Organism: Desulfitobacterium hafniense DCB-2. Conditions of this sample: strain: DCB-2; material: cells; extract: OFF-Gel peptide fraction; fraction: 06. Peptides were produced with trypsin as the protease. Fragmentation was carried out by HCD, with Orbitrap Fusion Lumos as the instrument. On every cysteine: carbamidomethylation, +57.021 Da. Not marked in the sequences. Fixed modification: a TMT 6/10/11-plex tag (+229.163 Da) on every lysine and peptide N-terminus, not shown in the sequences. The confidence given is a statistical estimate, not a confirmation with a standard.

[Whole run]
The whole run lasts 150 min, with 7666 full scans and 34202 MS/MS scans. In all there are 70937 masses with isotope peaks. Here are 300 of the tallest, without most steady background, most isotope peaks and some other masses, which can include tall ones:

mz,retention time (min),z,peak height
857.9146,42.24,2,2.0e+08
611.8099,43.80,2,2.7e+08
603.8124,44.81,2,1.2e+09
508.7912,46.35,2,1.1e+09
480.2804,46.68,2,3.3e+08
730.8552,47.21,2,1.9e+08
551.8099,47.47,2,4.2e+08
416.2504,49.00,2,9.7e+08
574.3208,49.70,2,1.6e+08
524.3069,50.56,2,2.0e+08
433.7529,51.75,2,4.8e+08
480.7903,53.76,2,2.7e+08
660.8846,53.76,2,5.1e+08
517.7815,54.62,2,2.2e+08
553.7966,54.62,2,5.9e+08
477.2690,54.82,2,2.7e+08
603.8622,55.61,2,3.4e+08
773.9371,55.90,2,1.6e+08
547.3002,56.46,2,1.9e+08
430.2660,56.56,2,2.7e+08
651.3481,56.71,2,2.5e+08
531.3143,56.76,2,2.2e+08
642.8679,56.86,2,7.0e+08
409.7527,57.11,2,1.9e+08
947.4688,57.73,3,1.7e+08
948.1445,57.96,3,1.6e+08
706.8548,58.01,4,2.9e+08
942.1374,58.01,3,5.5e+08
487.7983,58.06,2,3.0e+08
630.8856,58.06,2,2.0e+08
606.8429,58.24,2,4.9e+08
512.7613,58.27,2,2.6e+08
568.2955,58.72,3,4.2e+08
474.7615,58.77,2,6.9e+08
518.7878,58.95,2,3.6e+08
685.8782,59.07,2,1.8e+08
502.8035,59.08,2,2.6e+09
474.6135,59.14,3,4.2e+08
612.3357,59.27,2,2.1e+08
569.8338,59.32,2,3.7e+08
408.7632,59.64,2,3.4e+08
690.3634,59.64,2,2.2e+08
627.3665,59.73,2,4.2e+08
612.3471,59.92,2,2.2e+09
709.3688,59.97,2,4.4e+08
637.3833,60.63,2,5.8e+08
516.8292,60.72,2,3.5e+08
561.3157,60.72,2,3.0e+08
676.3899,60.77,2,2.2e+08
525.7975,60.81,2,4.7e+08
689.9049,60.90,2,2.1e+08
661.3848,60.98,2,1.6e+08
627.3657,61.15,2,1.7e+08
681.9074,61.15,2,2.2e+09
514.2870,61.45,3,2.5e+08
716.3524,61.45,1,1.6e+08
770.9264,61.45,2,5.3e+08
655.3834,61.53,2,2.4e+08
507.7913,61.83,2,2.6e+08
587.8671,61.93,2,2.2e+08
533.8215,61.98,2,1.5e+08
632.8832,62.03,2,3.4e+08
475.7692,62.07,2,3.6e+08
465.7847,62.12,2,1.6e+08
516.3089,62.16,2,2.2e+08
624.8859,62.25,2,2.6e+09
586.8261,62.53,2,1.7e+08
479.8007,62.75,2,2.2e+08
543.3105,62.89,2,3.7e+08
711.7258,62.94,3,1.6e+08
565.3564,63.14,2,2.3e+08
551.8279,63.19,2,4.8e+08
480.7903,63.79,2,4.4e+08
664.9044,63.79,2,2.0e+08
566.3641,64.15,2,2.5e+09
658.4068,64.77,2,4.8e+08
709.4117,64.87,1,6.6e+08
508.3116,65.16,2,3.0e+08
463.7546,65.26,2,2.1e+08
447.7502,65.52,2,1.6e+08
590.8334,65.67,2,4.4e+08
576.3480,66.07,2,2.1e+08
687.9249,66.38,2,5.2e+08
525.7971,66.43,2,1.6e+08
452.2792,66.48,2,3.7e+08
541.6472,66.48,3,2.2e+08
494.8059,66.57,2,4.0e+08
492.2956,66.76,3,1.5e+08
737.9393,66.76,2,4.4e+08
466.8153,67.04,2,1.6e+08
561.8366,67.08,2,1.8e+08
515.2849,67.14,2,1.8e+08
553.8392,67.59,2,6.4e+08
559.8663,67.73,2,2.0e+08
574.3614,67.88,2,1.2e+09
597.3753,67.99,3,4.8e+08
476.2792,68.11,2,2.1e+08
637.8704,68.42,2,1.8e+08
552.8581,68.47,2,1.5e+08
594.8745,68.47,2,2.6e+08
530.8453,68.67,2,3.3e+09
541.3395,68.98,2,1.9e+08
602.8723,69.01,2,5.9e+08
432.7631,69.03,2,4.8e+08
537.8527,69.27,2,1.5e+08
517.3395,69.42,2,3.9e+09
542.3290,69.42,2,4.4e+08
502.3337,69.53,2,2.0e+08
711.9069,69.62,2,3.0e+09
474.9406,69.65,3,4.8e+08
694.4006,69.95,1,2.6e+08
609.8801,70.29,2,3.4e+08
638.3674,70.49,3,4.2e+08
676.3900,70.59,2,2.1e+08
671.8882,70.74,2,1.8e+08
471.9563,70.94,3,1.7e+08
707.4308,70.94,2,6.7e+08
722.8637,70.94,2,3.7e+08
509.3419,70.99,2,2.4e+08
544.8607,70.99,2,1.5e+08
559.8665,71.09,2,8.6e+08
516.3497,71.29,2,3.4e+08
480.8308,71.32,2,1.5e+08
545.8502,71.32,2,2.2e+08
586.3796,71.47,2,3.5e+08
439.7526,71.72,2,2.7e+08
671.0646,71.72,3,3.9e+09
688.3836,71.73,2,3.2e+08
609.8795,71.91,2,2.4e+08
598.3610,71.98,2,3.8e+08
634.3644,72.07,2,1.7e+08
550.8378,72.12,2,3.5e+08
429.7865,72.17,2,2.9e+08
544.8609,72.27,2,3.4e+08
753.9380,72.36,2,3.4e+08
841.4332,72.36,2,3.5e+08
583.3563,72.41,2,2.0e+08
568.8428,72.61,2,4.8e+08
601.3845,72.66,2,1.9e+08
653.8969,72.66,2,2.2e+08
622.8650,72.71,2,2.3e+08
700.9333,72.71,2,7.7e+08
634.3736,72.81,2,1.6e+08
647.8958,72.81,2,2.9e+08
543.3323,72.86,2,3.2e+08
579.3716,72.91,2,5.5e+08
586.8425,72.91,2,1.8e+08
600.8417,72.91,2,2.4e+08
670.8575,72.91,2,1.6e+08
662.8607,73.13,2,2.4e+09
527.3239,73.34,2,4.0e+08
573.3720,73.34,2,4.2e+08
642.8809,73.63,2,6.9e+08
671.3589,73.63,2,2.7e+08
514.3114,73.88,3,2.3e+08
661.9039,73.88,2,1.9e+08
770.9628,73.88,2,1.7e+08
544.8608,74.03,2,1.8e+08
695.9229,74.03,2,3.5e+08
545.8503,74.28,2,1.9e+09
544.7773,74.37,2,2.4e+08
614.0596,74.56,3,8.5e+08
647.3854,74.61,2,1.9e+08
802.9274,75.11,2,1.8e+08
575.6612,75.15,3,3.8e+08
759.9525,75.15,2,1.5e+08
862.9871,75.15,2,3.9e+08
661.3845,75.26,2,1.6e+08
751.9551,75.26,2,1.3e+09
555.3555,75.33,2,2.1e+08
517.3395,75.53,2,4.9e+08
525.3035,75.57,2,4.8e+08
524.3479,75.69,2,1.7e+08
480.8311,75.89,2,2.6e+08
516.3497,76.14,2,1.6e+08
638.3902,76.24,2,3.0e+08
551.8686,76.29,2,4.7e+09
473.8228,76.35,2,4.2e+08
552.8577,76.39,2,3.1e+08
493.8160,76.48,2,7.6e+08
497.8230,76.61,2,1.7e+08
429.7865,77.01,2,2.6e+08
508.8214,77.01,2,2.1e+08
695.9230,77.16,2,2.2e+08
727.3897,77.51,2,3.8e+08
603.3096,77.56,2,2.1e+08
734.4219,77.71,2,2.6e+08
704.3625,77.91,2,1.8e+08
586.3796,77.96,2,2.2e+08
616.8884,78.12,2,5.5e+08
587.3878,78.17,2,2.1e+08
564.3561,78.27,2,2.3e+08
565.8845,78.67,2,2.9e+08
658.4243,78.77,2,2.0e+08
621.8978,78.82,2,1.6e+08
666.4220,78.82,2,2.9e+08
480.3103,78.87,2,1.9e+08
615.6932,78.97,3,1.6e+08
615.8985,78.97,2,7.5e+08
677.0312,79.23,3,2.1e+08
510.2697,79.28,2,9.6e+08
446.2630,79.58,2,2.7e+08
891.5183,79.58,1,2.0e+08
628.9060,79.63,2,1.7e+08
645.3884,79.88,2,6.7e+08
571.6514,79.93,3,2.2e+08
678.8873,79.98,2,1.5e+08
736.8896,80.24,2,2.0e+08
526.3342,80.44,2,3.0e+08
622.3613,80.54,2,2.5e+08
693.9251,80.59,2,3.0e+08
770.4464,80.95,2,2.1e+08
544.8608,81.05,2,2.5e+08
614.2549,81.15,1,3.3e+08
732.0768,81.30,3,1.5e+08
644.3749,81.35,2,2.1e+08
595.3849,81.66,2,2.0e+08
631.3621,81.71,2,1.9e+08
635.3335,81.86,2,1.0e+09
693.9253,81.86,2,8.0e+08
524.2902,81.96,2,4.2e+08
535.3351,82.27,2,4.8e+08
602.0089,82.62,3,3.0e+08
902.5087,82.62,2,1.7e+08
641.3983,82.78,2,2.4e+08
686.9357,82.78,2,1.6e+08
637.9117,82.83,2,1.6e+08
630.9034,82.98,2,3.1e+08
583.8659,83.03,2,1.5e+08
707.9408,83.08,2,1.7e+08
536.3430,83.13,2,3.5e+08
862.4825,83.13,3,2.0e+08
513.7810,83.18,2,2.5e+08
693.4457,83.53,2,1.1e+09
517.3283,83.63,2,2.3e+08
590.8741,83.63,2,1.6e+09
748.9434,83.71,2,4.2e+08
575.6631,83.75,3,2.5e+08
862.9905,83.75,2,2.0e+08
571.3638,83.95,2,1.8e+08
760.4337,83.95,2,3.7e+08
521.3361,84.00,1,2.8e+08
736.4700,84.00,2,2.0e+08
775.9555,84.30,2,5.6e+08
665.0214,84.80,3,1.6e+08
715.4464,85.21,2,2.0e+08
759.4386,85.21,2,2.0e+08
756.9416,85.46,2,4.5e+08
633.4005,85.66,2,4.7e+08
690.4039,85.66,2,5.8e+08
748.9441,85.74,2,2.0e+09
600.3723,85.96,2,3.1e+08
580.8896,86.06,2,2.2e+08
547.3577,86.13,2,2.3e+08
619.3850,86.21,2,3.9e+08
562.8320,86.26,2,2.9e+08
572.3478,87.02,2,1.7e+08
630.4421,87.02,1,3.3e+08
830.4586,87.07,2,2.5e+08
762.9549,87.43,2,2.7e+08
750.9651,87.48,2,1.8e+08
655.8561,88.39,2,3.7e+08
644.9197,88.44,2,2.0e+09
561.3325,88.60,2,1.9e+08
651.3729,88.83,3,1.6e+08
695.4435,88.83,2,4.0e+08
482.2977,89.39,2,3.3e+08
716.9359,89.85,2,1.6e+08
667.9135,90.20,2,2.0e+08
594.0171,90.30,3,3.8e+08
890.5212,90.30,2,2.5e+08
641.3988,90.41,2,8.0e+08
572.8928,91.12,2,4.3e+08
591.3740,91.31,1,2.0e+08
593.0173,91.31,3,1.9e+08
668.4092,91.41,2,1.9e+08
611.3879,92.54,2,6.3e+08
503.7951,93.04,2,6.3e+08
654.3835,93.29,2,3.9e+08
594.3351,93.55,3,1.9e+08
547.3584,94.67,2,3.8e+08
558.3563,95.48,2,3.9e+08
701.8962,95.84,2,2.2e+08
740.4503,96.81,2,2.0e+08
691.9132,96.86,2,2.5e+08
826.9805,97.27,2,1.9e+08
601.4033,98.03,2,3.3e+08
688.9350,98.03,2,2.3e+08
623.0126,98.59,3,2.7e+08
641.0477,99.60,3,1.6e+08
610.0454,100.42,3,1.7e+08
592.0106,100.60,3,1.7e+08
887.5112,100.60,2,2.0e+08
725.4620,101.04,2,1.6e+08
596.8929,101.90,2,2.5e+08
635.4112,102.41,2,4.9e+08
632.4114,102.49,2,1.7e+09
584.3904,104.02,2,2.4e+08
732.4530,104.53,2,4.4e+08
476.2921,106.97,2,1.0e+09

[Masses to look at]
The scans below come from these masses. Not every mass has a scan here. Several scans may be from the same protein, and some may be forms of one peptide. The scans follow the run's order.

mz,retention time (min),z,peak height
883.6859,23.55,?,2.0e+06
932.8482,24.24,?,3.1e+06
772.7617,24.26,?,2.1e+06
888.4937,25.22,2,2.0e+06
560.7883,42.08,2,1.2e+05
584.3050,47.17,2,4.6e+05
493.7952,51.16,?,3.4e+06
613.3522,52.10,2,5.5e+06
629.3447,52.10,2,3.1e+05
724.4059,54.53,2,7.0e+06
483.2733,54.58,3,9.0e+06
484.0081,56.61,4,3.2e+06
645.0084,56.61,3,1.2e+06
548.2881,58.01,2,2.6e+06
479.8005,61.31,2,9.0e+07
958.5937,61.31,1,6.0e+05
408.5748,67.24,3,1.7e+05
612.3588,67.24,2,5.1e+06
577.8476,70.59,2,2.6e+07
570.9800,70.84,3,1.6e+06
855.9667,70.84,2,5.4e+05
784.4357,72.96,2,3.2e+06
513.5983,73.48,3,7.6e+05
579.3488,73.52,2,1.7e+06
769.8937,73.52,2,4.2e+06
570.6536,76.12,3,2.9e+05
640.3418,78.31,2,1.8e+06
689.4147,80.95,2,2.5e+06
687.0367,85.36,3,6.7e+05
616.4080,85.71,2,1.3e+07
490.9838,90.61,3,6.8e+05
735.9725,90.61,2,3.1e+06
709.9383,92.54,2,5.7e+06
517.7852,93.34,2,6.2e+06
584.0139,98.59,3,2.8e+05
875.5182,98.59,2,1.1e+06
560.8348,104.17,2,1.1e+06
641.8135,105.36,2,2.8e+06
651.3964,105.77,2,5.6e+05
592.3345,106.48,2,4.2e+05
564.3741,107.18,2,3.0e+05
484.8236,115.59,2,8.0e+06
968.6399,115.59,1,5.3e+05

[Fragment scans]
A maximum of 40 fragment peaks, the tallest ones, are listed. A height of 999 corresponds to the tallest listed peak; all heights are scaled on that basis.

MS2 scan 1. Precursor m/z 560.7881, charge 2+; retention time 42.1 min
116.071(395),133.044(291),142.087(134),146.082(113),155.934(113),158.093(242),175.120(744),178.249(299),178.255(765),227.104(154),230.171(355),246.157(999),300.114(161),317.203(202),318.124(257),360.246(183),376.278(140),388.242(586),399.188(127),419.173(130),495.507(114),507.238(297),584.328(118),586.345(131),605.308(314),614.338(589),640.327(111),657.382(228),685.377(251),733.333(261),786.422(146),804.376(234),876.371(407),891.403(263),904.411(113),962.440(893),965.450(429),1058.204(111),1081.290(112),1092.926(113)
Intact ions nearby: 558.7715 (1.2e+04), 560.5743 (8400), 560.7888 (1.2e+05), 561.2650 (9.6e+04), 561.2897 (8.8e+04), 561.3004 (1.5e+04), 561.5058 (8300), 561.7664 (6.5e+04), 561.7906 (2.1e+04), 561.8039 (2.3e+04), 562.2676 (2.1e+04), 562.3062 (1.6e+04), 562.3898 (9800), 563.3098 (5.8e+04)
Top hit: SAPEATCR
Match confidence: 99%
Protein: Acetate kinase (ackA, B8FRT2)
What each peak is: 175.120 is y1; 614.338 is b4; 388.242 is b2; 230.171 is cleaved tag; 507.238 is y4; 133.044 is imm C(cam); 733.333 is y6; 318.124 is y2-NH3; 685.377 is b5; 158.093 is y1-NH3; 804.376 is y7; 657.382 is a5; 317.203 is b1; 360.246 is a2; 786.422 is b6; 586.345 is a4; 419.173 is y3-NH3; 399.188 is internal PEAT

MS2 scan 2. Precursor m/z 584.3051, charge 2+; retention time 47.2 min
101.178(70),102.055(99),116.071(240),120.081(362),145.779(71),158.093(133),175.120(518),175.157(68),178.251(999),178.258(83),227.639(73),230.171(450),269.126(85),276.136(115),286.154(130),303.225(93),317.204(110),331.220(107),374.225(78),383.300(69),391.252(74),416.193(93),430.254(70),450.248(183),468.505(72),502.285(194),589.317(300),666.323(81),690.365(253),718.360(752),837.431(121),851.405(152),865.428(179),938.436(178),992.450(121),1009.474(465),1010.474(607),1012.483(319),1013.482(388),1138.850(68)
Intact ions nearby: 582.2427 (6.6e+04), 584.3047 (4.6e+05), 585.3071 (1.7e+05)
Top hit: SGQSEFQR
Match confidence: 99%
Protein: Polyamine aminopropyltransferase (speE, B8FZG7)
What each peak is: 718.360 is b5; 175.120 is y1; 230.171 is cleaved tag; 120.081 is imm F; 589.317 is b4; 690.365 is a5; 502.285 is b3; 450.248 is y3; 865.428 is b6; 851.405 is y7; 158.093 is y1-NH3; 286.154 is y2-NH3; 837.431 is a6; 317.204 is b1; 102.055 is imm E; 666.323 is y5; 374.225 is b2

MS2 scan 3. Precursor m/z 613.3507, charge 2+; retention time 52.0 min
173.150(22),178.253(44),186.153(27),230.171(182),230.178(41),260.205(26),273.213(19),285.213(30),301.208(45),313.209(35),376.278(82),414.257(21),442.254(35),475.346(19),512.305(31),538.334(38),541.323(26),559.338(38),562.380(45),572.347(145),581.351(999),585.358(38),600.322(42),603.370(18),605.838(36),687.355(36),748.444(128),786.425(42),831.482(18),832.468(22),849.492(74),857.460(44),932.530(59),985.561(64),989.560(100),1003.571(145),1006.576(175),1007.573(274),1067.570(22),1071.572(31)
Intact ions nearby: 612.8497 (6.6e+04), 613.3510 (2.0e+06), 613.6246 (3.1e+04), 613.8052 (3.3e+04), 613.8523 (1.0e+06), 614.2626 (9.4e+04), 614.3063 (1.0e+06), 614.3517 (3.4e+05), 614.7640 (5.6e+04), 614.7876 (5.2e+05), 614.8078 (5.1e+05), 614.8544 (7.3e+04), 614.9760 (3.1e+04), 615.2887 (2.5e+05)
Top hit: M[Oxidation]TGESVK
Match confidence: 90%
Protein: Extracellular solute-binding protein family 5 (Dhaf_0337, B8G0Y5)
What each peak is: 581.351 is precursor-CH4SO²⁺; 230.171 is cleaved tag; 748.444 is y5; 376.278 is y1; 849.492 is y6; 562.380 is y3; 600.322 is b4-CH4SO; 786.425 is b6-CH4SO; 687.355 is b5-CH4SO; 832.468 is y6-NH3; 414.257 is b2-CH4SO; 475.346 is y2; 831.482 is y6-H2O

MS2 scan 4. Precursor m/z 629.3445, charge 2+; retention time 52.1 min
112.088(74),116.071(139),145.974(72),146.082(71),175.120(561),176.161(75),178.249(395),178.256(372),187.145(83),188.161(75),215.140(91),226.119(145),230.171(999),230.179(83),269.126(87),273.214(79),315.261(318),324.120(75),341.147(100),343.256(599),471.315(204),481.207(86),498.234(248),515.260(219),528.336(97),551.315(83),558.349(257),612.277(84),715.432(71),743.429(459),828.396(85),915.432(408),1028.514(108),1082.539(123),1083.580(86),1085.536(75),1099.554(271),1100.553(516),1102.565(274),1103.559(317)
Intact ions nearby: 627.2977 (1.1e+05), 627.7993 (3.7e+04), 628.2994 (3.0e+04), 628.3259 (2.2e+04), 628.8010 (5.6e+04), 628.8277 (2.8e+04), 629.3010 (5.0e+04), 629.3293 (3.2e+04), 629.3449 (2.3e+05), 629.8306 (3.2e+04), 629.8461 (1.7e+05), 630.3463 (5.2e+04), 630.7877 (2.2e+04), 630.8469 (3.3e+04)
Top hit: LSQANPQDR
Match confidence: 99%
Protein: IstB domain protein ATP-binding protein (Dhaf_2785, B8FX90)
What each peak is: 230.171 is cleaved tag; 343.256 is b1; 175.120 is y1; 743.429 is b5; 915.432 is y8; 315.261 is a1; 558.349 is b3; 498.234 is y4-NH3; 515.260 is y4; 341.147 is internal PQD; 828.396 is y7; 612.277 is y5-NH3; 112.088 is imm R-NH3; 715.432 is a5

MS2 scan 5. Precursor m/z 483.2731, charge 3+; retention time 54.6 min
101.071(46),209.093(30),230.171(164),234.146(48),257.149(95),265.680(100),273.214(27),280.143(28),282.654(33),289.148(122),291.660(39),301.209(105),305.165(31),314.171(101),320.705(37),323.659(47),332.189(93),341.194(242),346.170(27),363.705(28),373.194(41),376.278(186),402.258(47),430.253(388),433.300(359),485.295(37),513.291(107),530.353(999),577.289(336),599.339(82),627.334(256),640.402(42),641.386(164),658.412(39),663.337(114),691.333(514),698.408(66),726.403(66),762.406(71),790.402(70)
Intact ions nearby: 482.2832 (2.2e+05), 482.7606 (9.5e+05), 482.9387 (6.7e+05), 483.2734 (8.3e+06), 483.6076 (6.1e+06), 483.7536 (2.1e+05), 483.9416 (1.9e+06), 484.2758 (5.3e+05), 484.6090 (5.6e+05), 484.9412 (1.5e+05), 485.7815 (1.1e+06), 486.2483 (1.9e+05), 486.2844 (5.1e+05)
Top hit: AEM[Oxidation]NVQPGK
Match confidence: 99%
Protein: Valine--tRNA ligase (valS, B8FVG4)
What each peak is: 530.353 is y3; 691.333 is b4; 430.253 is b2; 433.300 is y2; 577.289 is b3; 627.334 is b4-CH4SO; 376.278 is y1; 641.386 is y4-NH3; 230.171 is cleaved tag; 663.337 is a4; 513.291 is b3-CH4SO; 301.209 is b1; 265.680 is y3²⁺; 762.406 is a5; 790.402 is b5; 726.403 is b5-CH4SO; 402.258 is a2; 101.071 is imm Q; 640.402 is y4-H2O; 658.412 is y4; 273.214 is a1

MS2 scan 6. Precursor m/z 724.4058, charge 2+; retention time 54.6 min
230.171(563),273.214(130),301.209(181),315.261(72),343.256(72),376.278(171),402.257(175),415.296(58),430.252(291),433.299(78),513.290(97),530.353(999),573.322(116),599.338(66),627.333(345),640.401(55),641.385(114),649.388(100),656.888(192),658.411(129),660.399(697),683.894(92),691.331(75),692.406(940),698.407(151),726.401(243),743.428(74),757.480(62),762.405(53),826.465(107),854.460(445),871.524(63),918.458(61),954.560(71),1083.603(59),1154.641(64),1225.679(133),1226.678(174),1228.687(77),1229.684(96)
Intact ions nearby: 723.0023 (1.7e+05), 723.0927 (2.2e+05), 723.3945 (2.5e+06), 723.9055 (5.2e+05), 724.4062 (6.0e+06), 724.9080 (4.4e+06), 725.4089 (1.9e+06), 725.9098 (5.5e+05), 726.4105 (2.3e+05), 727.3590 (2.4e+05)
The same neutral mass as scan 5, in a different charge state and at about the same time. The peaks in common include scan 5's b1, b2, b4, y1, y2, y3 and y4.
Top hit: AEM[Oxidation]NVQPGK
Match confidence: 99%
Protein: Valine--tRNA ligase (valS, B8FVG4)
What each peak is: 530.353 is y3; 692.406 is precursor-CH4SO²⁺; 230.171 is cleaved tag; 854.460 is b6-CH4SO; 627.333 is b4-CH4SO; 430.252 is b2; 726.401 is b5-CH4SO; 301.209 is b1; 402.257 is a2; 376.278 is y1; 273.214 is a1; 658.411 is y4; 641.385 is y4-NH3; 513.290 is b3-CH4SO; 433.299 is y2; 691.331 is b4; 954.560 is y7-CH4SO; 871.524 is y6; 757.480 is y5; 918.458 is b6; 1083.603 is y8-CH4SO; 640.401 is y4-H2O

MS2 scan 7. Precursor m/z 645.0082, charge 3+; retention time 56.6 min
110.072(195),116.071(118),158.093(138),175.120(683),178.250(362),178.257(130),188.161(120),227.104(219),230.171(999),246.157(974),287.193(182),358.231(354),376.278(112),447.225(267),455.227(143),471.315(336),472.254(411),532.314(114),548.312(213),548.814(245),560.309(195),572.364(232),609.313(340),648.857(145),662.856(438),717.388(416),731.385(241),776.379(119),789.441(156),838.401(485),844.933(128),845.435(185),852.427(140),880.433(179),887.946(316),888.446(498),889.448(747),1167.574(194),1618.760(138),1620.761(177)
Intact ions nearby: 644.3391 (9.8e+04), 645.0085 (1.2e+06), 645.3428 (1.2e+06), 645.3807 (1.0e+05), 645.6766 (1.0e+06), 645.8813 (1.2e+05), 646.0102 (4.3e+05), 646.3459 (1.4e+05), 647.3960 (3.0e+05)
Top hit: GCLYDKEHPEAR
Match confidence: 99%
Protein: Valine--tRNA ligase (valS, B8FVG4)
What each peak is: 230.171 is cleaved tag; 246.157 is y2; 175.120 is y1; 838.401 is b5; 662.856 is b7²⁺; 472.254 is y4; 609.313 is y5; 447.225 is b2; 548.814 is y7²⁺ isotope; 731.385 is b8²⁺; 227.104 is internal PE; 548.312 is y7²⁺; 560.309 is b3; 110.072 is imm H; 287.193 is b1; 455.227 is y4-NH3; 158.093 is y1-NH3; 532.314 is a3

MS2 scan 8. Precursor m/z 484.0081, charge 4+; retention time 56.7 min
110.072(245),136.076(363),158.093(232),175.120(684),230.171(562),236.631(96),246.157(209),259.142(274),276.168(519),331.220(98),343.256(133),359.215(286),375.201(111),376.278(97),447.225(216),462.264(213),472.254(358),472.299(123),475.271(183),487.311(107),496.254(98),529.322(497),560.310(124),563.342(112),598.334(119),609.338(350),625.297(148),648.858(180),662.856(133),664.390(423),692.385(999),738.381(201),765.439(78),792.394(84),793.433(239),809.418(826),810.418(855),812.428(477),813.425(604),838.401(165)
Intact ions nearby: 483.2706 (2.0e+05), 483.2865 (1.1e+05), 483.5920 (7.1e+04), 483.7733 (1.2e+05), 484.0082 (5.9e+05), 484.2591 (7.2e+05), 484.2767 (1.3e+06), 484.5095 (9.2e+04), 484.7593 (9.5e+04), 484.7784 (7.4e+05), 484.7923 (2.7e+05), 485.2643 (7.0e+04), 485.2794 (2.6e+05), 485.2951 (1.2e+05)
The same neutral mass as scan 7, at another charge and at about the same time. The peaks in common include scan 7's b2, b3, b5, b7²⁺, y1, y2 and y4.
Top hit: GCLYDKEHPEAR
Match confidence: 99%
Protein: Valine--tRNA ligase (valS, B8FVG4)
What each peak is: 175.120 is y1; 230.171 is cleaved tag; 136.076 is imm Y; 472.254 is y4; 110.072 is imm H; 158.093 is y1-NH3; 447.225 is b2; 246.157 is y2; 838.401 is b5; 662.856 is b7²⁺; 560.310 is b3; 598.334 is b6²⁺; 375.201 is y3; 236.631 is y4²⁺

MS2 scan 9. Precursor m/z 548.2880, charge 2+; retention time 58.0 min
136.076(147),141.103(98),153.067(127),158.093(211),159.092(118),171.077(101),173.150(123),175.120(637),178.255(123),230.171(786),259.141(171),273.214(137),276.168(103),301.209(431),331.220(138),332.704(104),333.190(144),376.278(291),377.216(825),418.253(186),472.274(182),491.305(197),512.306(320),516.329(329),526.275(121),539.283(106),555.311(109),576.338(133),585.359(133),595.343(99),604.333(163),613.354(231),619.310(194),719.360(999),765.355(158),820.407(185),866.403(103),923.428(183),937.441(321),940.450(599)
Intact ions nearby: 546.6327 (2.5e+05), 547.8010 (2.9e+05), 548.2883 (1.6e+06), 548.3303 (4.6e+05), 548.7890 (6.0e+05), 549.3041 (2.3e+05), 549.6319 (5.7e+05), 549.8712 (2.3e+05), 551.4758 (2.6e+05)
Top hit: TSWDTTR
Match confidence: 99%
Protein: Extracellular solute-binding protein family 5 (Dhaf_0337, B8G0Y5)
What each peak is: 719.360 is b4; 377.216 is y3; 230.171 is cleaved tag; 175.120 is y1; 158.093 is y1-NH3; 418.253 is b2; 820.407 is b5; 259.141 is y2-NH3; 604.333 is b3; 765.355 is y6; 331.220 is b1; 576.338 is a3; 159.092 is imm W; 539.283 is precursor-H2O²⁺; 276.168 is y2

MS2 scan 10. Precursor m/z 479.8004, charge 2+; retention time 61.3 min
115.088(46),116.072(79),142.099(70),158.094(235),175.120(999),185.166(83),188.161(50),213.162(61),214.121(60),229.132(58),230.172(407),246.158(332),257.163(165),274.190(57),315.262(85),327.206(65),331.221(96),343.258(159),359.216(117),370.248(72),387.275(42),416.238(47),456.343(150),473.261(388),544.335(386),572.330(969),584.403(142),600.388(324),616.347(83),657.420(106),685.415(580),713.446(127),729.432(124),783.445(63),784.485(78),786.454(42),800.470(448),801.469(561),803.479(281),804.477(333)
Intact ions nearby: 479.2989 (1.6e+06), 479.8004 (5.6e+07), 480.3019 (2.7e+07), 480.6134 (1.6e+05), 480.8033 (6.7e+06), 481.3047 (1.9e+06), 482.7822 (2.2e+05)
Top hit: EGGVLVR
Match confidence: 99%
Protein: Riboflavin biosynthesis protein RibBA (ribBA, B8FXB5)
What each peak is: 175.120 is y1; 572.330 is b4; 685.415 is b5; 230.172 is cleaved tag; 473.261 is b3; 544.335 is a4; 600.388 is y6; 158.094 is y1-NH3; 257.163 is y2-NH3; 359.216 is b1; 657.420 is a5; 331.221 is a1; 185.166 is internal VL-CO; 784.485 is b6; 370.248 is y3-NH3; 327.206 is internal GGVL; 213.162 is internal VL; 214.121 is internal GGV; 274.190 is y2; 416.238 is b2; 387.275 is y3

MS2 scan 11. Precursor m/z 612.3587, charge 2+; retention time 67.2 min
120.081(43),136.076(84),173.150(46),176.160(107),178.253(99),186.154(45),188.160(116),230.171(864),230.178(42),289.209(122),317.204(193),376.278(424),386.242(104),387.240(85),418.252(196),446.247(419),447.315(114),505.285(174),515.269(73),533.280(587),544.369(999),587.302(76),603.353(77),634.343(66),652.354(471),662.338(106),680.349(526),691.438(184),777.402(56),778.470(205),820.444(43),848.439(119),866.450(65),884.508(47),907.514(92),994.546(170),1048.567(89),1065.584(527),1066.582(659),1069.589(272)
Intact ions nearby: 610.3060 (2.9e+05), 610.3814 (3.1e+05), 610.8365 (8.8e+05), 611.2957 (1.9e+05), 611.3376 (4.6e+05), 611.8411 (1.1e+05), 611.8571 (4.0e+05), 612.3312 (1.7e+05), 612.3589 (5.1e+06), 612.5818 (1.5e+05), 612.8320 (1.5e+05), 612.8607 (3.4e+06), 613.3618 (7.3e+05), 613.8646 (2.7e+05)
Top hit: SESFPAK
Match confidence: 99%
Protein: Cobalamin synthesis protein P47K (Dhaf_0046, B8FY10)
What each peak is: 544.369 is y3; 230.171 is cleaved tag; 533.280 is b3; 680.349 is b4; 652.354 is a4; 376.278 is y1; 446.247 is b2; 778.470 is y5; 418.252 is a2; 317.204 is b1; 691.438 is y4; 505.285 is a3; 289.209 is a1; 848.439 is b6; 447.315 is y2; 662.338 is b4-H2O; 907.514 is y6; 603.353 is precursor-H2O²⁺; 515.269 is b3-H2O; 777.402 is b5; 820.444 is a6; 120.081 is imm F

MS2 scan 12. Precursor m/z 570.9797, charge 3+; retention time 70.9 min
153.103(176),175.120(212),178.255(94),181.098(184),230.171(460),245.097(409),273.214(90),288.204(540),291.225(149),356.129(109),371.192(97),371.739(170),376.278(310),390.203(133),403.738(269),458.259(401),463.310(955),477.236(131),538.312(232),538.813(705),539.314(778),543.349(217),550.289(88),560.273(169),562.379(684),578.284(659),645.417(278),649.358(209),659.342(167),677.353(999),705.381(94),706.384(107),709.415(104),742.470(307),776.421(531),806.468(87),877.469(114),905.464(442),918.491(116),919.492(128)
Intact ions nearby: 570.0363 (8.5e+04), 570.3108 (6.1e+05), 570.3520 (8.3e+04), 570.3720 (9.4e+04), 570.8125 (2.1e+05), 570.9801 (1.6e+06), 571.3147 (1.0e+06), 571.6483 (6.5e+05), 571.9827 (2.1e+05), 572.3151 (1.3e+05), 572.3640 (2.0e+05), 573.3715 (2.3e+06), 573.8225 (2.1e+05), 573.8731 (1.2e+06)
Top hit: CSTVVEPM[Oxidation]VSK
Match confidence: 99%
Protein: Valine--tRNA ligase (valS, B8FVG4)
What each peak is: 677.353 is b4; 463.310 is y2; 562.379 is y3; 578.284 is b3; 776.421 is b5; 230.171 is cleaved tag; 905.464 is b6; 245.097 is internal PM[Oxidation]; 376.278 is y1; 742.470 is y5-CH4SO; 645.417 is y4-CH4SO; 403.738 is y5²⁺; 649.358 is a4; 371.739 is y5-CH4SO²⁺; 560.273 is b3-H2O; 659.342 is b4-H2O; 390.203 is b1; 477.236 is b2; 919.492 is y6-NH3 isotope; 918.491 is y6-NH3; 877.469 is a6; 709.415 is y4; 550.289 is a3; 806.468 is y5

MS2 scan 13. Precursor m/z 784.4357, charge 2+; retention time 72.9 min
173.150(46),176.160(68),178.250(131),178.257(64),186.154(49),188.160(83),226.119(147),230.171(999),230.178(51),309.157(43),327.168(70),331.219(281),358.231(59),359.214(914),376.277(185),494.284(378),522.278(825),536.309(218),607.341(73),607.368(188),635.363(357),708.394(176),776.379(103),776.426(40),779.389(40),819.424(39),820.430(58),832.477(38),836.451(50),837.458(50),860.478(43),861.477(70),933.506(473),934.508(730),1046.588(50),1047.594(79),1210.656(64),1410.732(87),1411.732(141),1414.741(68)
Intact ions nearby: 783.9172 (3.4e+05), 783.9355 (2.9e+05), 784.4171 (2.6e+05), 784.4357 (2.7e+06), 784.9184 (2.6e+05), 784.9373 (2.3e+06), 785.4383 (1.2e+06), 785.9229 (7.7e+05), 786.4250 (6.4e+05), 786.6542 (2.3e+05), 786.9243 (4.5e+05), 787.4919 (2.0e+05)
Top hit: EYLPQTACK
Match confidence: 99%
Protein: Polyamine aminopropyltransferase (speE, B8FZG7)
What each peak is: 230.171 is cleaved tag; 359.214 is b1; 522.278 is b2; 933.506 is y6; 494.284 is a2; 635.363 is b3; 331.219 is a1; 536.309 is y2; 607.368 is a3; 376.277 is y1; 708.394 is y4; 226.119 is internal PQ; 607.341 is y3; 327.168 is internal PQT; 1046.588 is y7; 837.458 is y5 isotope; 836.451 is y5; 309.157 is internal PQT-H2O; 860.478 is b5; 819.424 is y5-NH3; 832.477 is a5

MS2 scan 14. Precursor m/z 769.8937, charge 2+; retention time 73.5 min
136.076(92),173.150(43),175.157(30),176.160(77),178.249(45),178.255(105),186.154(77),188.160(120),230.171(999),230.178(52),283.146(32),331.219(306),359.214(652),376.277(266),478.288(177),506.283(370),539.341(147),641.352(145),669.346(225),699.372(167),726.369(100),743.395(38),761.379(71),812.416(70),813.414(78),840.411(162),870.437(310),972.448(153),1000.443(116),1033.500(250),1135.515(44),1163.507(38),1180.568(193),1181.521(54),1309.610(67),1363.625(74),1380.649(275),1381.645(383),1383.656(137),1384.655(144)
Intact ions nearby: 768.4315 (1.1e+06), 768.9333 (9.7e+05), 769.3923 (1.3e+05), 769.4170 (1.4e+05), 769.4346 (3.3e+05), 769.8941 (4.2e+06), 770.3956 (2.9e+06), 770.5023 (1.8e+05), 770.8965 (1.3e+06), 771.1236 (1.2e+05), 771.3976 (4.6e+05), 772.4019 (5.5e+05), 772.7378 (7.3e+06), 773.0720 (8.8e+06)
Top hit: EFYGNCYK
Match confidence: 99%
Protein: Polyamine aminopropyltransferase (speE, B8FZG7)
What each peak is: 230.171 is cleaved tag; 359.214 is b1; 506.283 is b2; 870.437 is y5; 331.219 is a1; 376.277 is y1; 1033.500 is y6; 669.346 is b3; 1180.568 is y7; 478.288 is a2; 699.372 is y3; 840.411 is b5; 972.448 is a6; 539.341 is y2; 641.352 is a3; 1000.443 is b6; 726.369 is b4; 136.076 is imm Y; 813.414 is y4; 761.379 is precursor-NH3²⁺; 812.416 is a5; 1135.515 is a7; 1163.507 is b7

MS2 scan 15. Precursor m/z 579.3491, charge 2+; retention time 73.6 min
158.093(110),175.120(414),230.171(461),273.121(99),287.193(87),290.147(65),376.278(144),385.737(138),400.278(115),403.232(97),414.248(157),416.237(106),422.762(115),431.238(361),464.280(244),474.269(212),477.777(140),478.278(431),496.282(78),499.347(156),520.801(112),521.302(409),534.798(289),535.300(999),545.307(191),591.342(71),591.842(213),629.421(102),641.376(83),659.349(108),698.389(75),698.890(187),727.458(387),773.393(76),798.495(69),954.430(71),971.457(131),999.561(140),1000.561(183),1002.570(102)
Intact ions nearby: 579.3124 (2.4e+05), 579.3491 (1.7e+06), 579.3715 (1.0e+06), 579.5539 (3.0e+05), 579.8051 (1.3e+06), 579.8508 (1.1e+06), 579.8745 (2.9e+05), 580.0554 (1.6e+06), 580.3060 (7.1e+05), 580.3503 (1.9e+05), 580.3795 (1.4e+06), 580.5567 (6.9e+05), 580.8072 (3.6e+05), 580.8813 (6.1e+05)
Top hit: GLVLDAQGR
Match confidence: 99%
Protein: Valine--tRNA ligase (valS, B8FVG4)
What each peak is: 230.171 is cleaved tag; 175.120 is y1; 727.458 is b5; 431.238 is y4; 499.347 is b3; 400.278 is b2; 158.093 is y1-NH3; 659.349 is y6; 287.193 is b1; 798.495 is b6

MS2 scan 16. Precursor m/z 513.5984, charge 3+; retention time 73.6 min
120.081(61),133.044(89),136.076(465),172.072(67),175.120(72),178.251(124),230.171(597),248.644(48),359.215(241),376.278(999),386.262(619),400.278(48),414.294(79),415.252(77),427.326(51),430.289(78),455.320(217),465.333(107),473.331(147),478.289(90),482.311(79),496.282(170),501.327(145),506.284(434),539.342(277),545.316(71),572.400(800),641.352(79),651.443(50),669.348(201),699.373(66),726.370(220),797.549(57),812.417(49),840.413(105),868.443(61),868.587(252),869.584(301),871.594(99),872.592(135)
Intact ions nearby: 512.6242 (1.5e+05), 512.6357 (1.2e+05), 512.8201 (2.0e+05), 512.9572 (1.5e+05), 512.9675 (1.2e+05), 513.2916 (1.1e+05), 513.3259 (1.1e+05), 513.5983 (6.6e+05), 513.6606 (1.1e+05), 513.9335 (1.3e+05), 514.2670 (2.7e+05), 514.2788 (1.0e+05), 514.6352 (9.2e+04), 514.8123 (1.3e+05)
The same neutral mass as scan 14, in a different charge state and at about the same time. The peaks in common include that scan's b1, b2, b3, b4, b5, y1, y2 and y3.
Top hit: EFYGNCYK
Match confidence: 99%
Protein: Polyamine aminopropyltransferase (speE, B8FZG7)
What each peak is: 376.278 is y1; 230.171 is cleaved tag; 136.076 is imm Y; 506.284 is b2; 539.342 is y2; 359.215 is b1; 726.370 is b4; 669.348 is b3; 840.413 is b5; 478.289 is a2; 133.044 is imm C(cam); 641.352 is a3; 172.072 is internal GN; 699.373 is y3; 120.081 is imm F; 812.417 is a5

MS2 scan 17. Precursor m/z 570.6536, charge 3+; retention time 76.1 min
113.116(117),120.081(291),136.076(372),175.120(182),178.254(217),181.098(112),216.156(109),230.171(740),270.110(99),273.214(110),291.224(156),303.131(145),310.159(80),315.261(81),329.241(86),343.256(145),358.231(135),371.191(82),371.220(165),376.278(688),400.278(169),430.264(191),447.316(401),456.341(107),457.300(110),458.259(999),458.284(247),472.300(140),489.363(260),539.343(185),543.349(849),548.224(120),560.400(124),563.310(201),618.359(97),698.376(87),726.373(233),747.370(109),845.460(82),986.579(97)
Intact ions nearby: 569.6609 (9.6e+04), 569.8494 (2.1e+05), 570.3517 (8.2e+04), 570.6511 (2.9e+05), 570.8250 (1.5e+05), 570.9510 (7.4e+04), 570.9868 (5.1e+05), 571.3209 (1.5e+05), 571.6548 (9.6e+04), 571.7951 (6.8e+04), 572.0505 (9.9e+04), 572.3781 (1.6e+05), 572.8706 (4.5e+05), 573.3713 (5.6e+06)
Top hit: QM[Oxidation]NQIM[Oxidation]DVIK
Match confidence: 90%
Protein: Valine--tRNA ligase (valS, B8FVG4)
What each peak is: 230.171 is cleaved tag; 376.278 is y1; 489.363 is y2; 358.231 is b1; 747.370 is b4

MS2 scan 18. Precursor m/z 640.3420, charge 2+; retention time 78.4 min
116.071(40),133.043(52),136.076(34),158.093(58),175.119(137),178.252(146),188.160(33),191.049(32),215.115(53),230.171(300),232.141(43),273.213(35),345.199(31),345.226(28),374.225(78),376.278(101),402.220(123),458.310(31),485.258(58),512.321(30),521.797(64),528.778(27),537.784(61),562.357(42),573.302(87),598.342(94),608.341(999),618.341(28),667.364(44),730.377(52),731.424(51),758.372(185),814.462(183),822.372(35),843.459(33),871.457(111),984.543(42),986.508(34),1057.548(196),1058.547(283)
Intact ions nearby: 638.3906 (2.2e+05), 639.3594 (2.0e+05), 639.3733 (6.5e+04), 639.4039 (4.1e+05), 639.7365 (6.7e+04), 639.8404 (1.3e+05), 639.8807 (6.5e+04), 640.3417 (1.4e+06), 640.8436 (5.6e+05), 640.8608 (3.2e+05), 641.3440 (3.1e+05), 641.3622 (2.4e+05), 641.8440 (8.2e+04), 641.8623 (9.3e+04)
Top hit: GDM[Oxidation]LCIIGR
Match confidence: 99%
Protein: Cobalamin synthesis protein P47K (Dhaf_0046, B8FY10)
What each peak is: 608.341 is precursor-CH4SO²⁺; 230.171 is cleaved tag; 758.372 is b5-CH4SO; 814.462 is y7-CH4SO; 175.119 is y1; 402.220 is b2; 871.457 is b6-CH4SO; 598.342 is b4-CH4SO; 374.225 is a2; 485.258 is b3-CH4SO; 158.093 is y1-NH3; 215.115 is y2-NH3; 133.043 is imm C(cam); 731.424 is y6; 232.141 is y2; 984.543 is b7-CH4SO; 822.372 is b5; 458.310 is y4; 618.341 is y5; 345.226 is y3

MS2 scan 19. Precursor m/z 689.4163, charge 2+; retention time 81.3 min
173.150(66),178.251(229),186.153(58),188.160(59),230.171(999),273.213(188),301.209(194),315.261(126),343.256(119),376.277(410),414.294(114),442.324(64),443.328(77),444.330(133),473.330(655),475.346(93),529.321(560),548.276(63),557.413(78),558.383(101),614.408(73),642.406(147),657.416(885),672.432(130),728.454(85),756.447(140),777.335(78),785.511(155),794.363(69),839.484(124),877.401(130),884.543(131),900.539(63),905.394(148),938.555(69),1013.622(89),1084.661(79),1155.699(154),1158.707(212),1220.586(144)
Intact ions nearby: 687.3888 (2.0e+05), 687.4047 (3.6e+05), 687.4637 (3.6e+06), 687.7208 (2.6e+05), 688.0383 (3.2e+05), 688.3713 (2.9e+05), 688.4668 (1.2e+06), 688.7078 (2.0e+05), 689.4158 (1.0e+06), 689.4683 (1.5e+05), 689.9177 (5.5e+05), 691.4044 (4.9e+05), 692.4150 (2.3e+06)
Top hit: ALDINM[Oxidation]VK
Match confidence: 95%
Protein: DUF4179 domain-containing protein (Dhaf_2114, B8FS12)
What each peak is: 230.171 is cleaved tag; 657.416 is precursor-CH4SO²⁺; 529.321 is b3; 376.277 is y1; 301.209 is b1; 273.213 is a1; 785.511 is y5-CH4SO; 642.406 is b4; 756.447 is b5; 672.432 is y4-CH4SO; 839.484 is b6-CH4SO; 414.294 is b2; 558.383 is y3-CH4SO; 475.346 is y2; 1013.622 is y7-CH4SO; 728.454 is a5; 614.408 is a4; 938.555 is b7-CH4SO; 900.539 is y6-CH4SO

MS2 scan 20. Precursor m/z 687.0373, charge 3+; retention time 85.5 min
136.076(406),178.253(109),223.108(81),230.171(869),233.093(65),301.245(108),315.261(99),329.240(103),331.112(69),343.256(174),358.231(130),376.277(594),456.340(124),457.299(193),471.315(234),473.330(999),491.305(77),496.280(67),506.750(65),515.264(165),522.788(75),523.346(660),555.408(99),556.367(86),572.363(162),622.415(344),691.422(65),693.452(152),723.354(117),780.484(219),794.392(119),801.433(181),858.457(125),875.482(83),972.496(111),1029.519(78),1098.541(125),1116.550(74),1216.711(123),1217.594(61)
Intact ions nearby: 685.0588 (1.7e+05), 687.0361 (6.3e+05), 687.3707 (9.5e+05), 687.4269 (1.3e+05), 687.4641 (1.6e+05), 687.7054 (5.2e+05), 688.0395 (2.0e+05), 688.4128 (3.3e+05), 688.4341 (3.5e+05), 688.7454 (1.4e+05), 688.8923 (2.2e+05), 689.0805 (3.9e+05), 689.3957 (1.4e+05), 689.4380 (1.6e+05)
Top hit: QLTDNGNGSYSAVFK
Match confidence: 99%
Protein: Prokaryotic membrane lipoprotein lipid attachment site profile (Dhaf_1643, B8FPG4)
What each peak is: 230.171 is cleaved tag; 523.346 is y2; 376.277 is y1; 136.076 is imm Y; 622.415 is y3; 471.315 is b2; 780.484 is y5; 801.433 is b5; 572.363 is b3; 693.452 is y4; 358.231 is b1; 1098.541 is b9-H2O; 858.457 is b6; 972.496 is b7; 1029.519 is b8; 1116.550 is b9

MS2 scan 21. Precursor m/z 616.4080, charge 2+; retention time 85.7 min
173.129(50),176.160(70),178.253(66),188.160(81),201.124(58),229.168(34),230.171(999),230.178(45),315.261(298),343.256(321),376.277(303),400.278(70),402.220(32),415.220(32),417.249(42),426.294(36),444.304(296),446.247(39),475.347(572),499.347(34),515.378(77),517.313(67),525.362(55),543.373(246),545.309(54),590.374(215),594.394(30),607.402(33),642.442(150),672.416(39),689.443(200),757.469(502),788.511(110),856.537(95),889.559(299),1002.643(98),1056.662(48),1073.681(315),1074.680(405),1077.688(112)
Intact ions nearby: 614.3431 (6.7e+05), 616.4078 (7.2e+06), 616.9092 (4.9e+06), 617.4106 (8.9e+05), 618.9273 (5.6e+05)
Top hit: ITVVDVK
Match confidence: 95%
Protein: Cobalamin synthesis protein P47K (Dhaf_0046, B8FY10)
What each peak is: 230.171 is cleaved tag; 475.347 is y2; 757.469 is b5; 343.256 is b1; 376.277 is y1; 889.559 is y6; 315.261 is a1; 444.304 is b2; 543.373 is b3; 590.374 is y3; 689.443 is y4; 642.442 is b4; 788.511 is y5; 856.537 is b6; 515.378 is a3; 201.124 is internal TV; 525.362 is b3-H2O; 173.129 is internal TV-CO; 672.416 is y4-NH3; 426.294 is b2-H2O; 607.402 is precursor-H2O²⁺; 415.220 is internal TVVD

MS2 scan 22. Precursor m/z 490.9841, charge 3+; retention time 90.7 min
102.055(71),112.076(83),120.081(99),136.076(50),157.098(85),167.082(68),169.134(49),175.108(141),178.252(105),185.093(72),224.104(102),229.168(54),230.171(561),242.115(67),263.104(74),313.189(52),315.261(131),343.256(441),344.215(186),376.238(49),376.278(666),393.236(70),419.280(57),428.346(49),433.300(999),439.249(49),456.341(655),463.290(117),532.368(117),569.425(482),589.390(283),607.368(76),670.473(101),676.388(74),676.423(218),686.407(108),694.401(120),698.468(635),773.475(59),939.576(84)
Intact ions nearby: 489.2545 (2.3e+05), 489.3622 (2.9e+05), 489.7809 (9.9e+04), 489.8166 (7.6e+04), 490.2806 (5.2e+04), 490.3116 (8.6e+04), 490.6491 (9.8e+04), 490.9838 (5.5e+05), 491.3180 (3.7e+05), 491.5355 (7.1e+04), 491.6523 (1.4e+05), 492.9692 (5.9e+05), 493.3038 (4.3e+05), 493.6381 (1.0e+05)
Top hit: IIIEPSGVGK
Match confidence: 99%
Protein: Cobalamin synthesis protein P47K (Dhaf_0046, B8FY10)
What each peak is: 433.300 is y2; 376.278 is y1; 456.341 is b2; 698.468 is b4; 230.171 is cleaved tag; 569.425 is b3; 343.256 is b1; 589.390 is y4; 676.423 is y5; 315.261 is a1; 532.368 is y3; 224.104 is internal PSG-H2O; 670.473 is a4; 157.098 is internal GV; 939.576 is b7; 185.093 is internal PS; 102.055 is imm E; 167.082 is internal PS-H2O; 242.115 is internal PSG; 773.475 is y6; 428.346 is a2

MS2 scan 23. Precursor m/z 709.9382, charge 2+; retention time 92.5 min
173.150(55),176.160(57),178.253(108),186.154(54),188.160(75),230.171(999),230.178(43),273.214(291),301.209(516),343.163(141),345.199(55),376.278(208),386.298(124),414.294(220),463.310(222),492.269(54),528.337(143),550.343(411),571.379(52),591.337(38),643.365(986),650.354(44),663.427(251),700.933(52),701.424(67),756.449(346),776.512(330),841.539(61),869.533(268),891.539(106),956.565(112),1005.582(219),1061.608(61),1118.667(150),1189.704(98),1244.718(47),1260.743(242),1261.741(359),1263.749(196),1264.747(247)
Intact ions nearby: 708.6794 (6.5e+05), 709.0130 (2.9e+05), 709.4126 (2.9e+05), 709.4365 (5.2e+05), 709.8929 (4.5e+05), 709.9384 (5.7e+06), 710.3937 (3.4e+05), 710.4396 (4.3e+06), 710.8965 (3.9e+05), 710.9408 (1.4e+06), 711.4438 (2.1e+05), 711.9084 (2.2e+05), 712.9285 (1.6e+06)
Top hit: AINDLLSSK
Match confidence: 99%
Protein: Arsenical resistance operon trans-acting repressor ArsD (Dhaf_1190, B8G133)
What each peak is: 230.171 is cleaved tag; 643.365 is b4; 301.209 is b1; 550.343 is y3; 756.449 is b5; 776.512 is y5; 273.214 is a1; 869.533 is b6; 663.427 is y4; 463.310 is y2; 414.294 is b2; 1005.582 is y7; 376.278 is y1; 1118.667 is y8; 528.337 is b3; 343.163 is internal IND; 386.298 is a2; 956.565 is b7; 891.539 is y6; 701.424 is precursor-NH3²⁺; 841.539 is a6; 700.933 is precursor-H2O²⁺

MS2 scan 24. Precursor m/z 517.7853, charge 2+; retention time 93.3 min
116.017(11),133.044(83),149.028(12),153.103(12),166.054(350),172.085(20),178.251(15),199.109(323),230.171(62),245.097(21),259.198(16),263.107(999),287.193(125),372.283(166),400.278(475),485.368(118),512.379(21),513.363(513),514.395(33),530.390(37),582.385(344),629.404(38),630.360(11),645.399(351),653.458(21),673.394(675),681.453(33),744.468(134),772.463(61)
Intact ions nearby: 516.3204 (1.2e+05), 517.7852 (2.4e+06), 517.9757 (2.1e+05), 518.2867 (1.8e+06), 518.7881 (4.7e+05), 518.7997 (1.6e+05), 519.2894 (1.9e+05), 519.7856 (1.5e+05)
Top hit: GLICVPM[Oxidation]
Match confidence: 99%
Protein: Riboflavin biosynthesis protein RibBA (ribBA, B8FXB5)
What each peak is: 263.107 is y2; 673.394 is b4; 513.363 is b3; 400.278 is b2; 645.399 is a4; 166.054 is y1; 199.109 is y2-CH4SO; 372.283 is a2; 744.468 is a5; 287.193 is b1; 485.368 is a3; 133.044 is imm C(cam); 230.171 is cleaved tag; 772.463 is b5; 245.097 is y2-H2O; 259.198 is a1

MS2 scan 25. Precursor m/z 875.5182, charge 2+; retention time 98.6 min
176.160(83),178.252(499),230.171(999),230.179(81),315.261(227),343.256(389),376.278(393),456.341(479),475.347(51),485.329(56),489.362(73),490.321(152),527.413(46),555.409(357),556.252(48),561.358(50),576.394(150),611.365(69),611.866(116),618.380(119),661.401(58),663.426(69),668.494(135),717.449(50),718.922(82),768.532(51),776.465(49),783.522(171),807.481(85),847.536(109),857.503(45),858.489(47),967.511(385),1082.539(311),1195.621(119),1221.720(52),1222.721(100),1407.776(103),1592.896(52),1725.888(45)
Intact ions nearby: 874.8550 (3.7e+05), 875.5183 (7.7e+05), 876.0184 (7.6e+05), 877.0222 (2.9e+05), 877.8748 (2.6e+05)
Top hit: ILVIN[Deamidated]CGSSSLK
Match confidence: 99%
Protein: Acetate kinase (ackA, B8FRT2)
What each peak is: 230.171 is cleaved tag; 456.341 is b2; 376.278 is y1; 343.256 is b1; 967.511 is y7; 555.409 is b3; 1082.539 is y8; 315.261 is a1; 783.522 is b5; 576.394 is y3; 668.494 is b4; 1195.621 is y9; 1407.776 is y11; 807.481 is y6; 489.362 is y2; 663.426 is y4; 527.413 is a3

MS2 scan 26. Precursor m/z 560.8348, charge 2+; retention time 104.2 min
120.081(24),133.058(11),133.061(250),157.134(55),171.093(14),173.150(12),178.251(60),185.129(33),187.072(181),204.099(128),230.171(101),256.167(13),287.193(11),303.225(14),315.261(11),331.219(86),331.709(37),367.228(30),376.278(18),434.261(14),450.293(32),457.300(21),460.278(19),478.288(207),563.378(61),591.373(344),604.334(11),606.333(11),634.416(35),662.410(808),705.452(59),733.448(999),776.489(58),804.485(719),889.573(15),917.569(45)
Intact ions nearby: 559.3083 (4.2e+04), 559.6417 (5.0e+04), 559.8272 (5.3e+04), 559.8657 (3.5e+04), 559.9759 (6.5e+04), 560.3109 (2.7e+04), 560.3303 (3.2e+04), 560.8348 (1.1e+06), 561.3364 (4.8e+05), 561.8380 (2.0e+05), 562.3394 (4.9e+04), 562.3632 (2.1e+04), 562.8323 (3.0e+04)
Top hit: TFLAAAIAN
Match confidence: 99%
Protein: IstB domain protein ATP-binding protein (Dhaf_2785, B8FX90)
What each peak is: 733.448 is b5; 662.410 is b4; 804.485 is b6; 591.373 is b3; 133.061 is y1; 478.288 is b2; 187.072 is y2-NH3; 204.099 is y2; 230.171 is cleaved tag; 331.219 is b1; 563.378 is a3; 705.452 is a5; 776.489 is a6; 157.134 is internal LA-CO; 917.569 is b7; 634.416 is a4; 185.129 is internal LA; 450.293 is a2; 120.081 is imm F; 460.278 is b2-H2O; 889.573 is a7; 303.225 is a1; 256.167 is internal LAA

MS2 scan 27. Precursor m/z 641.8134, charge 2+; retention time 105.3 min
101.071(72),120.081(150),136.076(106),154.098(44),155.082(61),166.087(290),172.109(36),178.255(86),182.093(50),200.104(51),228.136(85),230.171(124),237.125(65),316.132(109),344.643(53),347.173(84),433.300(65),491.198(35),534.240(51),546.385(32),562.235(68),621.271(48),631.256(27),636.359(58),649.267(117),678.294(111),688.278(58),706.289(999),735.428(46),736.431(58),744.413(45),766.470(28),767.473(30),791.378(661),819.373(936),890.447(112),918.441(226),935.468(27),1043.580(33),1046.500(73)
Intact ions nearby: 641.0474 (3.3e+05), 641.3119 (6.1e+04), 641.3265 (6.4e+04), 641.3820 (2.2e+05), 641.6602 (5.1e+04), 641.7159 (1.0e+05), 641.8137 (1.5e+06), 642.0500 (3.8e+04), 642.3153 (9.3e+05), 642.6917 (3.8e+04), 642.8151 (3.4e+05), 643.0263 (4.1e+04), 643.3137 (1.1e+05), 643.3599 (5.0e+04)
Top hit: no peptide assigned

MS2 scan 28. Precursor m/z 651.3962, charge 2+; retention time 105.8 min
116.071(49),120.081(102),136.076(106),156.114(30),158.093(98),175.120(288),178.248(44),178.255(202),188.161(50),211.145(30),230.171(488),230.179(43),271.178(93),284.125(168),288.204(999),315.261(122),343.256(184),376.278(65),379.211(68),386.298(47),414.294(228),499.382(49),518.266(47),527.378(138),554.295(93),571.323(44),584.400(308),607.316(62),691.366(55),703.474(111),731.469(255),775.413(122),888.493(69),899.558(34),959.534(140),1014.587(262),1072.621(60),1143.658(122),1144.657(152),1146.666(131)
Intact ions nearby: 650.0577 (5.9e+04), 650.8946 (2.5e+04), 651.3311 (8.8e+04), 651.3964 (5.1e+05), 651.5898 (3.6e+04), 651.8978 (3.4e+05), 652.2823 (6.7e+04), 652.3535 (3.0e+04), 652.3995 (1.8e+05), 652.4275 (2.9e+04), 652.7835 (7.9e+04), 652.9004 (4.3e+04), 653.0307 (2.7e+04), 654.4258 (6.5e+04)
Top hit: LALGFPADLR
Match confidence: 99%
Protein: Riboflavin biosynthesis protein RibBA (ribBA, B8FXB5)
What each peak is: 288.204 is y2; 230.171 is cleaved tag; 584.400 is b4; 175.120 is y1; 1014.587 is b8; 731.469 is b5; 414.294 is b2; 343.256 is b1; 284.125 is internal PAD; 959.534 is y9; 527.378 is b3; 315.261 is a1; 775.413 is y7; 703.474 is a5; 120.081 is imm F; 158.093 is y1-NH3; 271.178 is y2-NH3; 554.295 is y5-NH3; 888.493 is y8; 499.382 is a3; 386.298 is a2; 571.323 is y5; 899.558 is b7

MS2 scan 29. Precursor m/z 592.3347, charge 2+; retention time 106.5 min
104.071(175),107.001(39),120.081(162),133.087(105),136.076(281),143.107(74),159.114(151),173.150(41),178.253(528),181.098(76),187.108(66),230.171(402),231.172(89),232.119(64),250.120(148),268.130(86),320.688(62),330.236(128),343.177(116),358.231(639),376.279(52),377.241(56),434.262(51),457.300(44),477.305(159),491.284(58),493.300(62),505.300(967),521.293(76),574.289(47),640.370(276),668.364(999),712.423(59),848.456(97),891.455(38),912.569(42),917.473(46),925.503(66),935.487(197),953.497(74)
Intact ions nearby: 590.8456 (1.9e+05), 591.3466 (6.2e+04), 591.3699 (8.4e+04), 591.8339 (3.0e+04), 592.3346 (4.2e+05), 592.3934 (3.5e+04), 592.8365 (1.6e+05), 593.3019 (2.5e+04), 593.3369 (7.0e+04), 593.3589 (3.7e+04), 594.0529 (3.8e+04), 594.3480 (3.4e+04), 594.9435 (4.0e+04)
Top hit: QFYPTSVL
Match confidence: 90%
Protein: Valine--tRNA ligase (valS, B8FVG4)
What each peak is: 668.364 is b3; 505.300 is b2; 358.231 is b1; 230.171 is cleaved tag; 136.076 is imm Y; 640.370 is a3; 935.487 is b6-H2O; 120.081 is imm F; 477.305 is a2; 159.114 is internal SV-CO; 330.236 is a1; 848.456 is b5-H2O; 231.172 is y2; 953.497 is b6; 187.108 is internal SV; 925.503 is a6

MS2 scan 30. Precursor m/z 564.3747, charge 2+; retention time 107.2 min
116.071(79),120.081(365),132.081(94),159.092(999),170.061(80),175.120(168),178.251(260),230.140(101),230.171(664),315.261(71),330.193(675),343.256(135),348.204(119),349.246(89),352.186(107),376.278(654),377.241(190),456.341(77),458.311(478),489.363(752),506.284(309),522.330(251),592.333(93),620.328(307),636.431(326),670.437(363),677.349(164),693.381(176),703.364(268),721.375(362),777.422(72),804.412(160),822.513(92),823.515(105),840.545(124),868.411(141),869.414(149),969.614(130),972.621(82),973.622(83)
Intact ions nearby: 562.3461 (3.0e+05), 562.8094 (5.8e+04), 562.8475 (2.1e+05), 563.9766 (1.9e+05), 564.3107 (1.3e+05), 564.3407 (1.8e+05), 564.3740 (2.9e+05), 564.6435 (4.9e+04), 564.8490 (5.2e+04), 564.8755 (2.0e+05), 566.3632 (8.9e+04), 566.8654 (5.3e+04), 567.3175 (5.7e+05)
Top hit: ILVDLGIR
Match confidence: 98%
Protein: Riboflavin biosynthesis protein RibBA (ribBA, B8FXB5)
What each peak is: 230.171 is cleaved tag; 458.311 is y4; 670.437 is b4; 175.120 is y1; 343.256 is b1; 840.545 is b6; 456.341 is b2; 315.261 is a1

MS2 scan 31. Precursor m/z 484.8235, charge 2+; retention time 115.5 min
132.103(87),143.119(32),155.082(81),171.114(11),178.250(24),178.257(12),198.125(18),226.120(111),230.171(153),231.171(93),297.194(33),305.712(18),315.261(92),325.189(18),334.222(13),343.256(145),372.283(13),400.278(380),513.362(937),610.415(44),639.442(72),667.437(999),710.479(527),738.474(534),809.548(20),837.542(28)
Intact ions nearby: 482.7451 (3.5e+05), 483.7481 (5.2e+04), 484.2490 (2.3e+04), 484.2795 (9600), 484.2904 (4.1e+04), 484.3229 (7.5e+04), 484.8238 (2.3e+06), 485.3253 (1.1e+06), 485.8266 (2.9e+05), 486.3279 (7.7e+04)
Top hit: IGLPGAVL
Match confidence: 99%
Protein: Acetate kinase (ackA, B8FRT2)
What each peak is: 667.437 is b5; 513.362 is b3; 738.474 is b6; 710.479 is a6; 400.278 is b2; 230.171 is cleaved tag; 343.256 is b1; 226.120 is internal PGA; 231.171 is y2; 315.261 is a1; 132.103 is y1; 155.082 is internal PG; 639.442 is a5; 610.415 is b4; 143.119 is internal GL-CO; 837.542 is b7; 809.548 is a7; 325.189 is internal GLPG; 372.283 is a2; 171.114 is internal GL

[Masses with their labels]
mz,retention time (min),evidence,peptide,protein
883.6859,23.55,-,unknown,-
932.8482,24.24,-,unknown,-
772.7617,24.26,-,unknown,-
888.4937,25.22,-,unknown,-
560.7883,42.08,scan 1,SAPEATCR,ackA
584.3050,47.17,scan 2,SGQSEFQR,speE
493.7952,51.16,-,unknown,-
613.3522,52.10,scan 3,M[Oxidation]TGESVK,Extracellular solute-binding protein family 5 (B8G0Y5)
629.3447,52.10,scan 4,LSQANPQDR,IstB domain protein ATP-binding protein (B8FX90)
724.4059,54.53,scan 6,AEM[Oxidation]NVQPGK,valS
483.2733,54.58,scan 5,AEM[Oxidation]NVQPGK,valS
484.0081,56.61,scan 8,GCLYDKEHPEAR,valS
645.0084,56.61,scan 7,GCLYDKEHPEAR,valS
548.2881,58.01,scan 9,TSWDTTR,Extracellular solute-binding protein family 5 (B8G0Y5)
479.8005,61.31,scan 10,EGGVLVR,ribBA
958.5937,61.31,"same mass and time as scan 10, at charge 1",EGGVLVR,ribBA
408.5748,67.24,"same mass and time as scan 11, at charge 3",SESFPAK,Cobalamin synthesis protein P47K (B8FY10)
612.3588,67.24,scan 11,SESFPAK,Cobalamin synthesis protein P47K (B8FY10)
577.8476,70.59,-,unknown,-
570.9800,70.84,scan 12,CSTVVEPM[Oxidation]VSK,valS
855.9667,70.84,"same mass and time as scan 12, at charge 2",CSTVVEPM[Oxidation]VSK,valS
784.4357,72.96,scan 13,EYLPQTACK,speE
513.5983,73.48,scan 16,EFYGNCYK,speE
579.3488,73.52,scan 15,GLVLDAQGR,valS
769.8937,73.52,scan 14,EFYGNCYK,speE
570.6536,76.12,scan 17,QM[Oxidation]NQIM[Oxidation]DVIK,valS
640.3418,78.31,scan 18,GDM[Oxidation]LCIIGR,Cobalamin synthesis protein P47K (B8FY10)
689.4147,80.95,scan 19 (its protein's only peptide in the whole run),ALDINM[Oxidation]VK,DUF4179 domain-containing protein (B8FS12) (rests on one peptide)
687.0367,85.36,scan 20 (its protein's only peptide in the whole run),QLTDNGNGSYSAVFK,Prokaryotic membrane lipoprotein lipid attachment site profile (B8FPG4) (rests on one peptide)
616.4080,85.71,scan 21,ITVVDVK,Cobalamin synthesis protein P47K (B8FY10)
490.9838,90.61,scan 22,IIIEPSGVGK,Cobalamin synthesis protein P47K (B8FY10)
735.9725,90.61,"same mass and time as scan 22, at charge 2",IIIEPSGVGK,Cobalamin synthesis protein P47K (B8FY10)
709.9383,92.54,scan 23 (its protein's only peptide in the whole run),AINDLLSSK,Arsenical resistance operon trans-acting repressor ArsD (B8G133) (rests on one peptide)
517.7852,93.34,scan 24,GLICVPM[Oxidation],ribBA
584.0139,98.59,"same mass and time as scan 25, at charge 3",ILVIN[Deamidated]CGSSSLK,ackA
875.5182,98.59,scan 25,ILVIN[Deamidated]CGSSSLK,ackA
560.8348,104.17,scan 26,TFLAAAIAN,IstB domain protein ATP-binding protein (B8FX90)
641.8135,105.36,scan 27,unknown,-
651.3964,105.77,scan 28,LALGFPADLR,ribBA
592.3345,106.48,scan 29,QFYPTSVL,valS
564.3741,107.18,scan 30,ILVDLGIR,ribBA
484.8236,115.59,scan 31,IGLPGAVL,ackA
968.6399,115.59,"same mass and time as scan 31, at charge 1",IGLPGAVL,ackA

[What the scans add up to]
- Scans 1, 25 and 31: 3 peptides of Acetate kinase (ackA, B8FRT2). These scans cover residues 3-14, 34-41 and 369-376 of its 399 residues.
- Scans 2, 13, 14 and 16: 3 peptides of Polyamine aminopropyltransferase (speE, B8FZG7). These scans cover residues 25-32, 117-125 and 170-177 of its 284 residues.
- Scans 3 and 9: 2 peptides of Extracellular solute-binding protein family 5 (Dhaf_0337, B8G0Y5). These scans cover residues 63-69 and 117-123 of its 521 residues.
- Scans 4 and 26: 2 peptides of IstB domain protein ATP-binding protein (Dhaf_2785, B8FX90). These scans cover residues 91-99 and 139-147 of its 275 residues.
- Scans 5, 6, 7, 8, 12, 15, 17 and 29: 6 peptides of Valine--tRNA ligase (valS, B8FVG4). These scans cover residues 351-361, 477-484, 518-526, 655-666, 725-734 and 741-749 of its 881 residues.
- Scans 10, 24, 28 and 30: 4 peptides of Riboflavin biosynthesis protein RibBA (ribBA, B8FXB5). These scans cover residues 56-62, 135-141, 323-332 and 340-347 of its 402 residues.
- Scans 11, 18, 21 and 22: 4 peptides of Cobalamin synthesis protein P47K (Dhaf_0046, B8FY10). These scans cover residues 89-98, 121-127, 155-161 and 323-331 of its 345 residues.